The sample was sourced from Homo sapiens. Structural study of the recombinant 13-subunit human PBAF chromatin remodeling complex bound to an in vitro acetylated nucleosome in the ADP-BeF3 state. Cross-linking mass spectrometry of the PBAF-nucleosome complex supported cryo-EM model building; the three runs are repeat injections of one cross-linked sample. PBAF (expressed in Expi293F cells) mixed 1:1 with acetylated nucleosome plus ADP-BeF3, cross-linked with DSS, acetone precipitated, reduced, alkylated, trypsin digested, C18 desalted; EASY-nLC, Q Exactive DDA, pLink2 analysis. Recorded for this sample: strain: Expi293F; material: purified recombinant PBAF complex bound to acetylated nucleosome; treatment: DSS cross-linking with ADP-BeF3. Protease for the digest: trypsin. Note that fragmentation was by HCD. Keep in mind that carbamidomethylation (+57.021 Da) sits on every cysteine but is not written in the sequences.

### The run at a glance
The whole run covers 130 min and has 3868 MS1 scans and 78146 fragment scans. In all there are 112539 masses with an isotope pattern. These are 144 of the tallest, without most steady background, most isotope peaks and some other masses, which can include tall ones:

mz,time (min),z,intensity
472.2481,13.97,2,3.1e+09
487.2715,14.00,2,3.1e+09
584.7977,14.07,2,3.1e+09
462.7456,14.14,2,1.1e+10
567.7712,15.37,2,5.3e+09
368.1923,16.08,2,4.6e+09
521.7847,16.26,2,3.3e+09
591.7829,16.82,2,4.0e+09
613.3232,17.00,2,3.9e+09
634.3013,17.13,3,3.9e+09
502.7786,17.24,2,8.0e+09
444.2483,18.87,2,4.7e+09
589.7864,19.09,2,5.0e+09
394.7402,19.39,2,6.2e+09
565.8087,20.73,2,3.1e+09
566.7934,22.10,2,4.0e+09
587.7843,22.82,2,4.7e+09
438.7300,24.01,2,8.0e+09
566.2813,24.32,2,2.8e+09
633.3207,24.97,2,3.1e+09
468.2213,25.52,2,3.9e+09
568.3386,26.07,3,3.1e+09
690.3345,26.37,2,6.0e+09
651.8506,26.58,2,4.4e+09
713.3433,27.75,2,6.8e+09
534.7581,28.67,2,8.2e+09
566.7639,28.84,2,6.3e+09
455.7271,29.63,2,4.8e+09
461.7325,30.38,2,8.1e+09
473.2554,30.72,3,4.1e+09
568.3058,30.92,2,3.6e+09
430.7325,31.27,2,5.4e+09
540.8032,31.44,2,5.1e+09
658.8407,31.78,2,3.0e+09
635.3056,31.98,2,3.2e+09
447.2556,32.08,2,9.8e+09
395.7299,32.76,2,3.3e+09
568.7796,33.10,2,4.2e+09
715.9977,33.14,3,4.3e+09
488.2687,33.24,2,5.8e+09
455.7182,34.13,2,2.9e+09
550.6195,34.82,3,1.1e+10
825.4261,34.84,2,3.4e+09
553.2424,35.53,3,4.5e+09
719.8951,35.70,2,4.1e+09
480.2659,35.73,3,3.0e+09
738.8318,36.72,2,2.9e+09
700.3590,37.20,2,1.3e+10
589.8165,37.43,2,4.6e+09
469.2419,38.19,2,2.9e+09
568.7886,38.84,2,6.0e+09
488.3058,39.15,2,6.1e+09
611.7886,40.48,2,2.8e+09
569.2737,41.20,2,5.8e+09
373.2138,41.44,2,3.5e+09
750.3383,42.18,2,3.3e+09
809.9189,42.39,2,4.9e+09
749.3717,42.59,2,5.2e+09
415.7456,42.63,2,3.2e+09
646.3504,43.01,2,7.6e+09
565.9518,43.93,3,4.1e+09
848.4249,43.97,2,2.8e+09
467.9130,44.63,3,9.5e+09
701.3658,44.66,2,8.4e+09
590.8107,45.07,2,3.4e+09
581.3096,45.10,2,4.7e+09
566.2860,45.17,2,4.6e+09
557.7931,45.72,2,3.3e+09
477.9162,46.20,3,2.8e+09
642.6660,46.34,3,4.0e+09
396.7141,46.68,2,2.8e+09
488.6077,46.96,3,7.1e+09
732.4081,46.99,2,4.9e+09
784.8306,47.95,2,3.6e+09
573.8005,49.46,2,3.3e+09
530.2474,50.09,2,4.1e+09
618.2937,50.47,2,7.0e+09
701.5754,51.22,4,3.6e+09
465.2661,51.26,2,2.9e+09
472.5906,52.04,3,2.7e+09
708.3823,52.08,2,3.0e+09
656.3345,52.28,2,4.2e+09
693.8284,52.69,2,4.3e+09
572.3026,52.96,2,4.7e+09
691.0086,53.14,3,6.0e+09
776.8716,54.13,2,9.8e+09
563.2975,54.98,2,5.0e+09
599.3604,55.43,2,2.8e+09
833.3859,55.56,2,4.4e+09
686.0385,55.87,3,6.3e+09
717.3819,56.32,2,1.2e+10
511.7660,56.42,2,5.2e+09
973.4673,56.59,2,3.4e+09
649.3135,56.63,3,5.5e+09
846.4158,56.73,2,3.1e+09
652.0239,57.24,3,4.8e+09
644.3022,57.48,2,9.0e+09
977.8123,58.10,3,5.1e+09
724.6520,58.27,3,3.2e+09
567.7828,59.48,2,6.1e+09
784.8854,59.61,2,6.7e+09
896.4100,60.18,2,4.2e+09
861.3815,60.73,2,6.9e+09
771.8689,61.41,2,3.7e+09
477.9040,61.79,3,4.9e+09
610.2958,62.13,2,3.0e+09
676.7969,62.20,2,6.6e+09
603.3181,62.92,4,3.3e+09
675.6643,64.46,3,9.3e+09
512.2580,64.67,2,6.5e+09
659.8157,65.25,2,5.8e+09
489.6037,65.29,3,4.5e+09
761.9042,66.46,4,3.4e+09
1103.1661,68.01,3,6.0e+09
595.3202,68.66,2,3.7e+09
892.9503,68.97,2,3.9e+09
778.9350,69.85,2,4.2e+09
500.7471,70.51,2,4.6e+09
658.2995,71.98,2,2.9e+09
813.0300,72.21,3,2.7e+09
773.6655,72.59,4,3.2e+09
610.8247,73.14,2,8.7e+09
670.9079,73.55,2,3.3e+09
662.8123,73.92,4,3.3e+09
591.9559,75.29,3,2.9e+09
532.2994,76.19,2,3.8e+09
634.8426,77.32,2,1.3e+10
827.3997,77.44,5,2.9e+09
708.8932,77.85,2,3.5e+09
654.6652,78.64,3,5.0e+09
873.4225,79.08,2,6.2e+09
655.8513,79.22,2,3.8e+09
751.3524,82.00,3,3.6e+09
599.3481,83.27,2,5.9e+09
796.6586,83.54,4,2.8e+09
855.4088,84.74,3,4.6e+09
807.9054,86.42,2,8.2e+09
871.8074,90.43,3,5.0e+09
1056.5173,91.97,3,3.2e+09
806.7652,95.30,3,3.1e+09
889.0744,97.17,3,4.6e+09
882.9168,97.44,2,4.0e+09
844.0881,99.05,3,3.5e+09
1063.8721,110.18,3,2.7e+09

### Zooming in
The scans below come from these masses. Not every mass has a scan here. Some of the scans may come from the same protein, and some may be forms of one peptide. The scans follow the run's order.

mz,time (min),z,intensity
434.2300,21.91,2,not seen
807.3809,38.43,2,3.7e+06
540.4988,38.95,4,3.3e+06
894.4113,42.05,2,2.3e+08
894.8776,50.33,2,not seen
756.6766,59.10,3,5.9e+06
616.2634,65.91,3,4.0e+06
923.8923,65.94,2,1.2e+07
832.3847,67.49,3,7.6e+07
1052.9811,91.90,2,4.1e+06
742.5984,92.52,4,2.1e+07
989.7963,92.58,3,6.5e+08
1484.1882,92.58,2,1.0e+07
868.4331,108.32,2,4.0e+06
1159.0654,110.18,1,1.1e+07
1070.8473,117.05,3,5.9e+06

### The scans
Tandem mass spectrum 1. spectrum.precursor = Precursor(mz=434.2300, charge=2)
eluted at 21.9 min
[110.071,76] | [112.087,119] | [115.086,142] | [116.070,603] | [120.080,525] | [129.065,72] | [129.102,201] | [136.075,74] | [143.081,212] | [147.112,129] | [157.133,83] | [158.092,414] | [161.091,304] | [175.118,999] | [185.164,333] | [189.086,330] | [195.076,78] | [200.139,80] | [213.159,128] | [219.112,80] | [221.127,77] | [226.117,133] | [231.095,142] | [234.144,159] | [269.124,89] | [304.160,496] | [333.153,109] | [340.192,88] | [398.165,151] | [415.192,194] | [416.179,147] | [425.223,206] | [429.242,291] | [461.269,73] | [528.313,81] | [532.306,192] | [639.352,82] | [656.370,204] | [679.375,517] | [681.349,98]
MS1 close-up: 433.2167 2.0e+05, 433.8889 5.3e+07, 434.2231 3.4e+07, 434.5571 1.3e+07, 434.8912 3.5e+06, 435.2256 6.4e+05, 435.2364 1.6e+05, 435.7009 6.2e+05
Assignment: STFANISK
Conf.: 0.98
Peaks accounted for:
ion	m/z
Imm-F	120.08
y1-H2O	129.10
y1	147.11
a2	161.09
b2	189.09
y2	234.14
int(FAN)	333.15
y6++	340.19
prec-H2O++	425.22
y4	461.27
y5	532.31
y6	679.38

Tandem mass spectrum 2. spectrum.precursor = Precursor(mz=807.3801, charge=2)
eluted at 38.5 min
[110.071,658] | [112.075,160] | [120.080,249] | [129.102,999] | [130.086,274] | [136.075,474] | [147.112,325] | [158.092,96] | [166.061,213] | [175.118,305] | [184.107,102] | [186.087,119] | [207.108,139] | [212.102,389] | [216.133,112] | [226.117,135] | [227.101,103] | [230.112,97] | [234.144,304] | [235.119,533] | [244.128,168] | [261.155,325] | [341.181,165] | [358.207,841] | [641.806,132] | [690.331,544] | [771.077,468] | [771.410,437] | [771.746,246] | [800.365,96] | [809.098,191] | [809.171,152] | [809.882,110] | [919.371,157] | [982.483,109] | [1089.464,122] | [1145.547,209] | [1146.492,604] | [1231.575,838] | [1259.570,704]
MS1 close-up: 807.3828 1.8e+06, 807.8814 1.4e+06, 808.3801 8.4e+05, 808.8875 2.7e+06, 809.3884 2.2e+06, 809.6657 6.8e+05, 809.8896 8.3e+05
Assignment: YAPHYDSTFANISK
Conf.: 0.90
Peaks accounted for:
ion	m/z
Imm-H	110.07
Imm-F	120.08
y1-H2O	129.10
y1-NH3	130.09
Imm-Y	136.08
y1	147.11
y2-H2O	216.13
y2	234.14
y11++	641.81
y12++	690.33
y9	982.48
y10	1145.55

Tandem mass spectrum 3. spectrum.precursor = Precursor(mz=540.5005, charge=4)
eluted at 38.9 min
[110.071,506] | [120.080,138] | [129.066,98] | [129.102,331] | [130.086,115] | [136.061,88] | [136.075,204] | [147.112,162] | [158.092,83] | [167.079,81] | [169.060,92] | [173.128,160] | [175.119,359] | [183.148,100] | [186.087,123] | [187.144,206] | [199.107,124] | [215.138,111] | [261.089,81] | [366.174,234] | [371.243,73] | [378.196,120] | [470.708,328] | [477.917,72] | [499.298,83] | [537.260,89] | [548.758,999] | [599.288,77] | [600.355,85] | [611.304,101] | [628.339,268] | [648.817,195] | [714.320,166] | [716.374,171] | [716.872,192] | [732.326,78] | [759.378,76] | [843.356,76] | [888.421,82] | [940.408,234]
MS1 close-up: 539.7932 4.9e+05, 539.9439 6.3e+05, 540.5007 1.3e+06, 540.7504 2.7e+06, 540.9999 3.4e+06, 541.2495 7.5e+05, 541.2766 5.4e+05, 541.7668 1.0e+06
Assignment: RTLQEMEMSLPEDEGHTR
Conf.: 0.99
Peaks accounted for:
ion	m/z
Imm-H	110.07
y1-NH3	158.09
y1	175.12
b3	371.24
y8++	470.71
b4	499.30
y5	599.29
b5	628.34
y6	714.32
b6	759.38
y7	843.36
b7	888.42
y8	940.41

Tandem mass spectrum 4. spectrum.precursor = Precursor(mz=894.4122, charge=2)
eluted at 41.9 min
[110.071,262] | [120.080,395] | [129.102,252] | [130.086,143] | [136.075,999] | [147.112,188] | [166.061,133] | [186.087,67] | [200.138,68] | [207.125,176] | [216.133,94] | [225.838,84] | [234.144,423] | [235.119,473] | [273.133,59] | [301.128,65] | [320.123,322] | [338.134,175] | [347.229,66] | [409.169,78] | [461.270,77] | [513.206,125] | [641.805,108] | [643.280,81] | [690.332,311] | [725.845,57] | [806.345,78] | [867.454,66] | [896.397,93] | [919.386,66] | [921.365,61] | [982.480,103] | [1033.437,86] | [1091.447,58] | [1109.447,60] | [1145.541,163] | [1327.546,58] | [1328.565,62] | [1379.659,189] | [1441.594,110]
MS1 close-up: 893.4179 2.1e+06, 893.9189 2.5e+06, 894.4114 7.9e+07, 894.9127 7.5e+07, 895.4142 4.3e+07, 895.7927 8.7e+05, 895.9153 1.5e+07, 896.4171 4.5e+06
Compared with scan 2, the neutral mass is about 174.06 Da heavier. Shared peaks include scan 2's y1, y2, y9, y10, y11++ and y12++.
Assignment: SSYAPHYDSTFANISK
Conf.: 0.99
Peaks accounted for:
ion	m/z
Imm-H	110.07
Imm-F	120.08
y1-H2O	129.10
y1-NH3	130.09
Imm-Y	136.08
y1	147.11
int(AN)	186.09
int(PH-CO)	207.13
y2-H2O	216.13
y2	234.14
int(PH)	235.12
int(HY-CO)	273.13
int(HY)	301.13
b3-H2O	320.12
b3	338.13
y3	347.23
b4	409.17
y4	461.27
int(PHYD)	513.21
y11++	641.81
b6	643.28
y12++	690.33
y13++	725.85
b7	806.35
y8	867.45
b8	921.37
y9	982.48
b10-H2O	1091.45
b10	1109.45
y10	1145.54
b12	1327.55
y12	1379.66
b13	1441.59

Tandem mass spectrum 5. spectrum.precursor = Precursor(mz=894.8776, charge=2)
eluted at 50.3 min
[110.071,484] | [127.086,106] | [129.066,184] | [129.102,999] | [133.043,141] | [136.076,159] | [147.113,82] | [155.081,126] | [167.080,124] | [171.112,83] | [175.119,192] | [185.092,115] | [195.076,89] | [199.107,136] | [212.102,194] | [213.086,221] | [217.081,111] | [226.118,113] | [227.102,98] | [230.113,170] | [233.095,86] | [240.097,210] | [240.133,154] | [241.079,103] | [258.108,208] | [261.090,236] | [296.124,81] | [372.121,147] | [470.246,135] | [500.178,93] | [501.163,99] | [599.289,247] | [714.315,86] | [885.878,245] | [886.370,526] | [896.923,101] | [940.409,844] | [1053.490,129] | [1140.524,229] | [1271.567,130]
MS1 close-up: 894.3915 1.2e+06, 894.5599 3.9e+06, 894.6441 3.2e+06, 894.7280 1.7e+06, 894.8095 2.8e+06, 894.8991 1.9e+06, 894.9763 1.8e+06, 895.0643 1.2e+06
Relative to scan 3, this peptide measures about 370.23 Da lighter. Recurring here: that scan's y1, y5, y6 and y8. Shifted by that mass: that scan's b5 to 258.11 (b2 here).
Assignment: QEMEMSLPEDEGHTR
Conf.: 0.99
Peaks accounted for:
ion	m/z
Imm-H	110.07
y1	175.12
int(PE-CO)	199.11
int(PE)	227.10
a2	230.11
int(EM-CO)	233.10
b2-H2O	240.10
b2-NH3	241.08
b2	258.11
int(EM)	261.09
b3-NH3	372.12
y4	470.25
b4-H2O	500.18
b4-NH3	501.16
y5	599.29
y6	714.32
prec-H2O++	885.88
prec-NH3++	886.37
y8	940.41
y9	1053.49
y10	1140.52
y11	1271.57

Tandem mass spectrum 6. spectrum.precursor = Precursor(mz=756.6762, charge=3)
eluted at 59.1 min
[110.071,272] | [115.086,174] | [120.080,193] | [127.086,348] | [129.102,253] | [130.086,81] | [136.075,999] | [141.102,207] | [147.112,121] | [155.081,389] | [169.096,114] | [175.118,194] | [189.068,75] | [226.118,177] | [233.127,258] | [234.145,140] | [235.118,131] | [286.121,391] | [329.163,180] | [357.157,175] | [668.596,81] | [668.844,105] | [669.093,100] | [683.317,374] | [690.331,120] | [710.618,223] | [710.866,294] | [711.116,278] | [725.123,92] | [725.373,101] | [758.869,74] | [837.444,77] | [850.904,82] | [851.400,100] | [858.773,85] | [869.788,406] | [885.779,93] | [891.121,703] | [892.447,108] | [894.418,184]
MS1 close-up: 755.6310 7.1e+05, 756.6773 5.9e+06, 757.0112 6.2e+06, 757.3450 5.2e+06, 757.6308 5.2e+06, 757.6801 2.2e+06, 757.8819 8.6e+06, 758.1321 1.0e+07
Compared with scan 4, this peptide measures about 480.20 Da heavier. Recurring here: scan 4's y1, y2 and y12++.
Assignment: YGPYSSYAPHYDSTFANISK
Conf.: 0.90
Peaks accounted for:
ion	m/z
Imm-H	110.07
Imm-F	120.08
y1-H2O	129.10
y1-NH3	130.09
Imm-Y	136.08
y1	147.11
y2	234.15
y18+++	683.32
y12++	690.33
y15++	850.90
y15++ isotope	851.40
y16++	894.42

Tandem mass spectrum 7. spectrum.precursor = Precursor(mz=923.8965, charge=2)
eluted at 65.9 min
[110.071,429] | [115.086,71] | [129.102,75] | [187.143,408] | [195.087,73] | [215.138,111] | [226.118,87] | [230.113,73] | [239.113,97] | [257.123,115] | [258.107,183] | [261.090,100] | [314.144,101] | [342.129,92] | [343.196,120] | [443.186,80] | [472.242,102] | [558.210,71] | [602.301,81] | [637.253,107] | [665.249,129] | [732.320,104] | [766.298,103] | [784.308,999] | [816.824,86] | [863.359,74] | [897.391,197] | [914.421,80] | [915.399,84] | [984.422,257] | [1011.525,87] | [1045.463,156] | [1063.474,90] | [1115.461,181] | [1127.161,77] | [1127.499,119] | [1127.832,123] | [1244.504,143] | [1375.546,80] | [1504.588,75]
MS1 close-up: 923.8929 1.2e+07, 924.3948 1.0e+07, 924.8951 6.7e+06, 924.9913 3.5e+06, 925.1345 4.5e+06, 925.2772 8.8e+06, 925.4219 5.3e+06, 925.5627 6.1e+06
Assignment: TLQEMEMSLPEDEGHT
Conf.: 0.90
Peaks accounted for:
ion	m/z
Imm-H	110.07
a2	187.14
int(GH)	195.09
b2	215.14
int(QE-CO)	230.11
y2-H2O	239.11
y2	257.12
int(QE)	258.11
int(EM)	261.09
y3	314.14
int(PED)	342.13
b3	343.20
y4	443.19
b4	472.24
y5	558.21
int(PEDEGH)	665.25
b6	732.32
y7-H2O	766.30
y7	784.31
y14++	816.82
b7	863.36
y8	897.39
y9	984.42
b9-H2O	1045.46
b9	1063.47
y10	1115.46
y11	1244.50
y12	1375.55
y13	1504.59

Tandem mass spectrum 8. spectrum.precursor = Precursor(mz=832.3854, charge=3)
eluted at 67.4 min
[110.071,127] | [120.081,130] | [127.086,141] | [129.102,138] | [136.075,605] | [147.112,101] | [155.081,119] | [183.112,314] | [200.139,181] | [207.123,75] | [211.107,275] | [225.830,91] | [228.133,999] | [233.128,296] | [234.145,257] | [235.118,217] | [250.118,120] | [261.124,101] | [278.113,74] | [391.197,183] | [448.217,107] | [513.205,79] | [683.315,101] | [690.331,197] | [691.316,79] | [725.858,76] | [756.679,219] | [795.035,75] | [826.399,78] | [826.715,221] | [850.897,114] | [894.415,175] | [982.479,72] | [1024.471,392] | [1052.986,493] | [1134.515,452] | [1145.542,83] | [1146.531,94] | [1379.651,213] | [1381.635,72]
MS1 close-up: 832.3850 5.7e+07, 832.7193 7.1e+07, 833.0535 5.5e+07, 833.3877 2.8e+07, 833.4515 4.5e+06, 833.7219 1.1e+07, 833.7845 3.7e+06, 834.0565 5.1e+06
Against scan 6, the neutral mass is about 227.13 Da heavier. The peaks in common include that scan's y1, y2, y12++, y15++ and y16++.
Assignment: LNYGPYSSYAPHYDSTFANISK
Conf.: 0.99
Peaks accounted for:
ion	m/z
Imm-H	110.07
Imm-F	120.08
int(GP-CO)	127.09
y1-H2O	129.10
Imm-Y	136.08
y1	147.11
int(GP)	155.08
a2	200.14
int(PH-CO)	207.12
b2-NH3	211.11
b2	228.13
int(PY-CO)	233.13
y2	234.15
int(PH)	235.12
int(NY-CO)	250.12
int(PY)	261.12
int(NY)	278.11
b3	391.20
b4	448.22
int(PHYD)	513.21
y12++	690.33
y13++	725.86
y20+++	756.68
prec-NH3+++	826.72
y15++	850.90
y16++	894.42
y9	982.48
y18++	1024.47
y19++	1052.99
y20++	1134.52
y10	1145.54
y12	1379.65

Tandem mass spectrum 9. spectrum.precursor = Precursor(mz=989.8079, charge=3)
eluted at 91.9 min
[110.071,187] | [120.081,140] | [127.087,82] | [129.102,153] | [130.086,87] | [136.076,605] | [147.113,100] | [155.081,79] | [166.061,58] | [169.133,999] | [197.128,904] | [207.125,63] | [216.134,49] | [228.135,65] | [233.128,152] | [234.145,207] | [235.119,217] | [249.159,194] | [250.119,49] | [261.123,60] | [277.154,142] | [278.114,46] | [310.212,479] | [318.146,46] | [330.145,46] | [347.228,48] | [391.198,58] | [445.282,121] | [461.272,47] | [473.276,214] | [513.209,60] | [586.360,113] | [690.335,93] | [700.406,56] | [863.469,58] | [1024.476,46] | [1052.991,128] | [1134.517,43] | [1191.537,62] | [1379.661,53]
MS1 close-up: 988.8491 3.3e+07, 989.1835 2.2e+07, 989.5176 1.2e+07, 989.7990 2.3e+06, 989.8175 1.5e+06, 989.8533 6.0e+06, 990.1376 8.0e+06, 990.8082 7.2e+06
Compared with scan 8, this peptide measures about 472.27 Da heavier. The peaks in common include that scan's y1, y2, y12, y12++, y18++, y19++ and y20++. Moved by the same mass: scan 8's b2 to 700.41 (b6 here), b3 to 863.47 (b7 here).
Assignment: PVLYLNYGPYSSYAPHYDSTFANISK
Conf.: 0.90
Peaks accounted for:
ion	m/z
Imm-H	110.07
Imm-F	120.08
int(GP-CO)	127.09
y1-H2O	129.10
y1-NH3	130.09
Imm-Y	136.08
y1	147.11
int(GP)	155.08
a2	169.13
b2	197.13
int(PH-CO)	207.13
y2-H2O	216.13
int(LN)	228.14
int(PY-CO)	233.13
y2	234.15
int(PH)	235.12
int(LY-CO)	249.16
int(NY-CO)	250.12
int(PY)	261.12
int(LY)	277.15
int(NY)	278.11
b3	310.21
int(YGP)	318.15
y3	347.23
int(YLN)	391.20
a4	445.28
y4	461.27
b4	473.28
int(PHYD)	513.21
b5	586.36
y12++	690.34
b6	700.41
b7	863.47
y18++	1024.48
y19++	1052.99
y20++	1134.52
y21++	1191.54
y12	1379.66

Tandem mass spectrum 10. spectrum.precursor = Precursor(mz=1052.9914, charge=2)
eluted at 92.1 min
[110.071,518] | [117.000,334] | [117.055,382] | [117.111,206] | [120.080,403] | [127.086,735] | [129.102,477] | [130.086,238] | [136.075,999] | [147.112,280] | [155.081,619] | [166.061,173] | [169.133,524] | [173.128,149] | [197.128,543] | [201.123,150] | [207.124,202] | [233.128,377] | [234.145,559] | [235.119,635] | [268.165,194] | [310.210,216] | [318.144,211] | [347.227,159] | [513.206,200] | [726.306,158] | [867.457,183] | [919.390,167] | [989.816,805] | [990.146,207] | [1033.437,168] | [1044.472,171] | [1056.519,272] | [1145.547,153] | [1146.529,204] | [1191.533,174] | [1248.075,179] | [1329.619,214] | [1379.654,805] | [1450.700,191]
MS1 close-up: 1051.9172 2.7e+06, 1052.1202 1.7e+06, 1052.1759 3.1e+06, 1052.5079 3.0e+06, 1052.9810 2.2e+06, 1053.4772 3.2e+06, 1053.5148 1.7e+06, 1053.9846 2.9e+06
Against scan 4, this peptide measures about 317.16 Da heavier. The peaks in common include scan 4's y1, y2, y3, y8, y10 and y12.
Assignment: GPYSSYAPHYDSTFANISK
Conf.: 0.90
Peaks accounted for:
ion	m/z
Imm-H	110.07
Imm-F	120.08
a2	127.09
y1-H2O	129.10
y1-NH3	130.09
Imm-Y	136.08
y1	147.11
b2	155.08
int(IS-CO)	173.13
int(IS)	201.12
int(PH-CO)	207.12
y2	234.15
int(PH)	235.12
b3	318.14
y3	347.23
int(PHYD)	513.21
b7	726.31
y8	867.46
prec-NH3++	1044.47
y10	1145.55
y12	1379.65
y13	1450.70

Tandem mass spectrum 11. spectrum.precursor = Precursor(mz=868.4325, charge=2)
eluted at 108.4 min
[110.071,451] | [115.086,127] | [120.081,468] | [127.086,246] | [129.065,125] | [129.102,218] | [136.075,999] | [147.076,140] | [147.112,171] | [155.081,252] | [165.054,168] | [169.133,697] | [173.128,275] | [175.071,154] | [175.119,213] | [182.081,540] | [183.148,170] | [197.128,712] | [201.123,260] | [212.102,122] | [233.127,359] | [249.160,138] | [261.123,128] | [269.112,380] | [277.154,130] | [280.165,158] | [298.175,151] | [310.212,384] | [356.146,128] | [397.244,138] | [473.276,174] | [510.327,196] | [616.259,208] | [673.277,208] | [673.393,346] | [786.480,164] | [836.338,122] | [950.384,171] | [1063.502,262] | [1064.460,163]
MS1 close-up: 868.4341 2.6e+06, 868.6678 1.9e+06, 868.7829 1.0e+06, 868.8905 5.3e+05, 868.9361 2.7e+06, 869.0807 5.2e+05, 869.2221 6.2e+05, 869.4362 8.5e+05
Assignment: VTPVLYLNYGPYSSY
Conf.: 0.99
Peaks accounted for:
ion	m/z
int(GP-CO)	127.09
Imm-Y	136.08
int(SS-CO)	147.08
int(GP)	155.08
int(PV-CO)	169.13
a2	173.13
int(SS)	175.07
y1	182.08
int(PV)	197.13
b2	201.12
int(PY-CO)	233.13
int(LY-CO)	249.16
int(PY)	261.12
y2	269.11
int(LY)	277.15
b3-H2O	280.17
b3	298.18
int(PVL)	310.21
y3	356.15
b4	397.24
int(PVLY)	473.28
b5	510.33
y5	616.26
y6	673.28
b6	673.39
b7	786.48
y7	836.34
y8	950.38

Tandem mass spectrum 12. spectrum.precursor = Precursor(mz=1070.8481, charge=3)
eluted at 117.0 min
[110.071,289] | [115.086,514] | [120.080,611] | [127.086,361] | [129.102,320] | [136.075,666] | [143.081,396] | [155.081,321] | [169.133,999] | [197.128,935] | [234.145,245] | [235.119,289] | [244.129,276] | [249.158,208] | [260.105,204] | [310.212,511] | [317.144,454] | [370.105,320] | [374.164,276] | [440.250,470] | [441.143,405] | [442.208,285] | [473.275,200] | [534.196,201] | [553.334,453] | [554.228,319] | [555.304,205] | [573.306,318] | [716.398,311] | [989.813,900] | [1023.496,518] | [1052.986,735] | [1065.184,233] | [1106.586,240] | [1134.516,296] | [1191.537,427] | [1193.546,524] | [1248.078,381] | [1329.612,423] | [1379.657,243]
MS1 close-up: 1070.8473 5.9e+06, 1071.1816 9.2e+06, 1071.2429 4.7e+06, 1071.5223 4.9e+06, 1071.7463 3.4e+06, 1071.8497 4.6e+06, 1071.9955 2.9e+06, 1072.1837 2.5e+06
Assignment: (carb)-VTPVLYLNYGPYSSYAPHYDSTFANISK
Conf.: 0.35
Peaks accounted for:
ion	m/z
Imm-H	110.07
a1	115.09
Imm-F	120.08
int(GP-CO)	127.09
y1-H2O	129.10
Imm-Y	136.08
b1	143.08
int(GP)	155.08
int(PV-CO)	169.13
int(PV)	197.13
y2	234.15
int(PH)	235.12
b2	244.13
int(PVL)	310.21
b4	440.25
int(PVLY)	473.28
b5	553.33
b6	716.40
y26+++	989.81
y27+++	1023.50
y19++	1052.99
prec-NH3+++	1065.18
b9	1106.59
y20++	1134.52
y21++	1191.54
y22++	1248.08
y23++	1329.61
y12	1379.66

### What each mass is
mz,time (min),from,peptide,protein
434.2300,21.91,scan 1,STFANISK,BRD7
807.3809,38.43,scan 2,YAPHYDSTFANISK,BRD7
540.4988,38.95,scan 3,RTLQEMEMSLPEDEGHTR,BRD7
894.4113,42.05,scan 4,SSYAPHYDSTFANISK,BRD7
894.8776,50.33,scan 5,QEMEMSLPEDEGHTR,BRD7
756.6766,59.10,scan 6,YGPYSSYAPHYDSTFANISK,BRD7
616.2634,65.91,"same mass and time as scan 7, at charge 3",TLQEMEMSLPEDEGHT,BRD7
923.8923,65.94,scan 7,TLQEMEMSLPEDEGHT,BRD7
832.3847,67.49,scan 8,LNYGPYSSYAPHYDSTFANISK,BRD7
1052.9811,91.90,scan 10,GPYSSYAPHYDSTFANISK,BRD7
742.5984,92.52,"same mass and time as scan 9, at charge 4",PVLYLNYGPYSSYAPHYDSTFANISK,BRD7
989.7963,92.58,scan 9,PVLYLNYGPYSSYAPHYDSTFANISK,BRD7
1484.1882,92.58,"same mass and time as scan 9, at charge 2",PVLYLNYGPYSSYAPHYDSTFANISK,BRD7
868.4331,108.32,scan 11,VTPVLYLNYGPYSSY,BRD7
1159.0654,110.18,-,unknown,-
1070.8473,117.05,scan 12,(carb)-VTPVLYLNYGPYSSYAPHYDSTFANISK (only a guess),"BRD7, if the peptide is right"

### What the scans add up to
- Scans 1, 2, 3, 4, 5, 6, 7, 8, 9, 10 and 11: 11 peptides of Bromodomain-containing protein 7 (BRD7, Q9NPI1). These scans cover residues 396-423 and 474-491 of its 651 residues. Scan 12 may belong here too.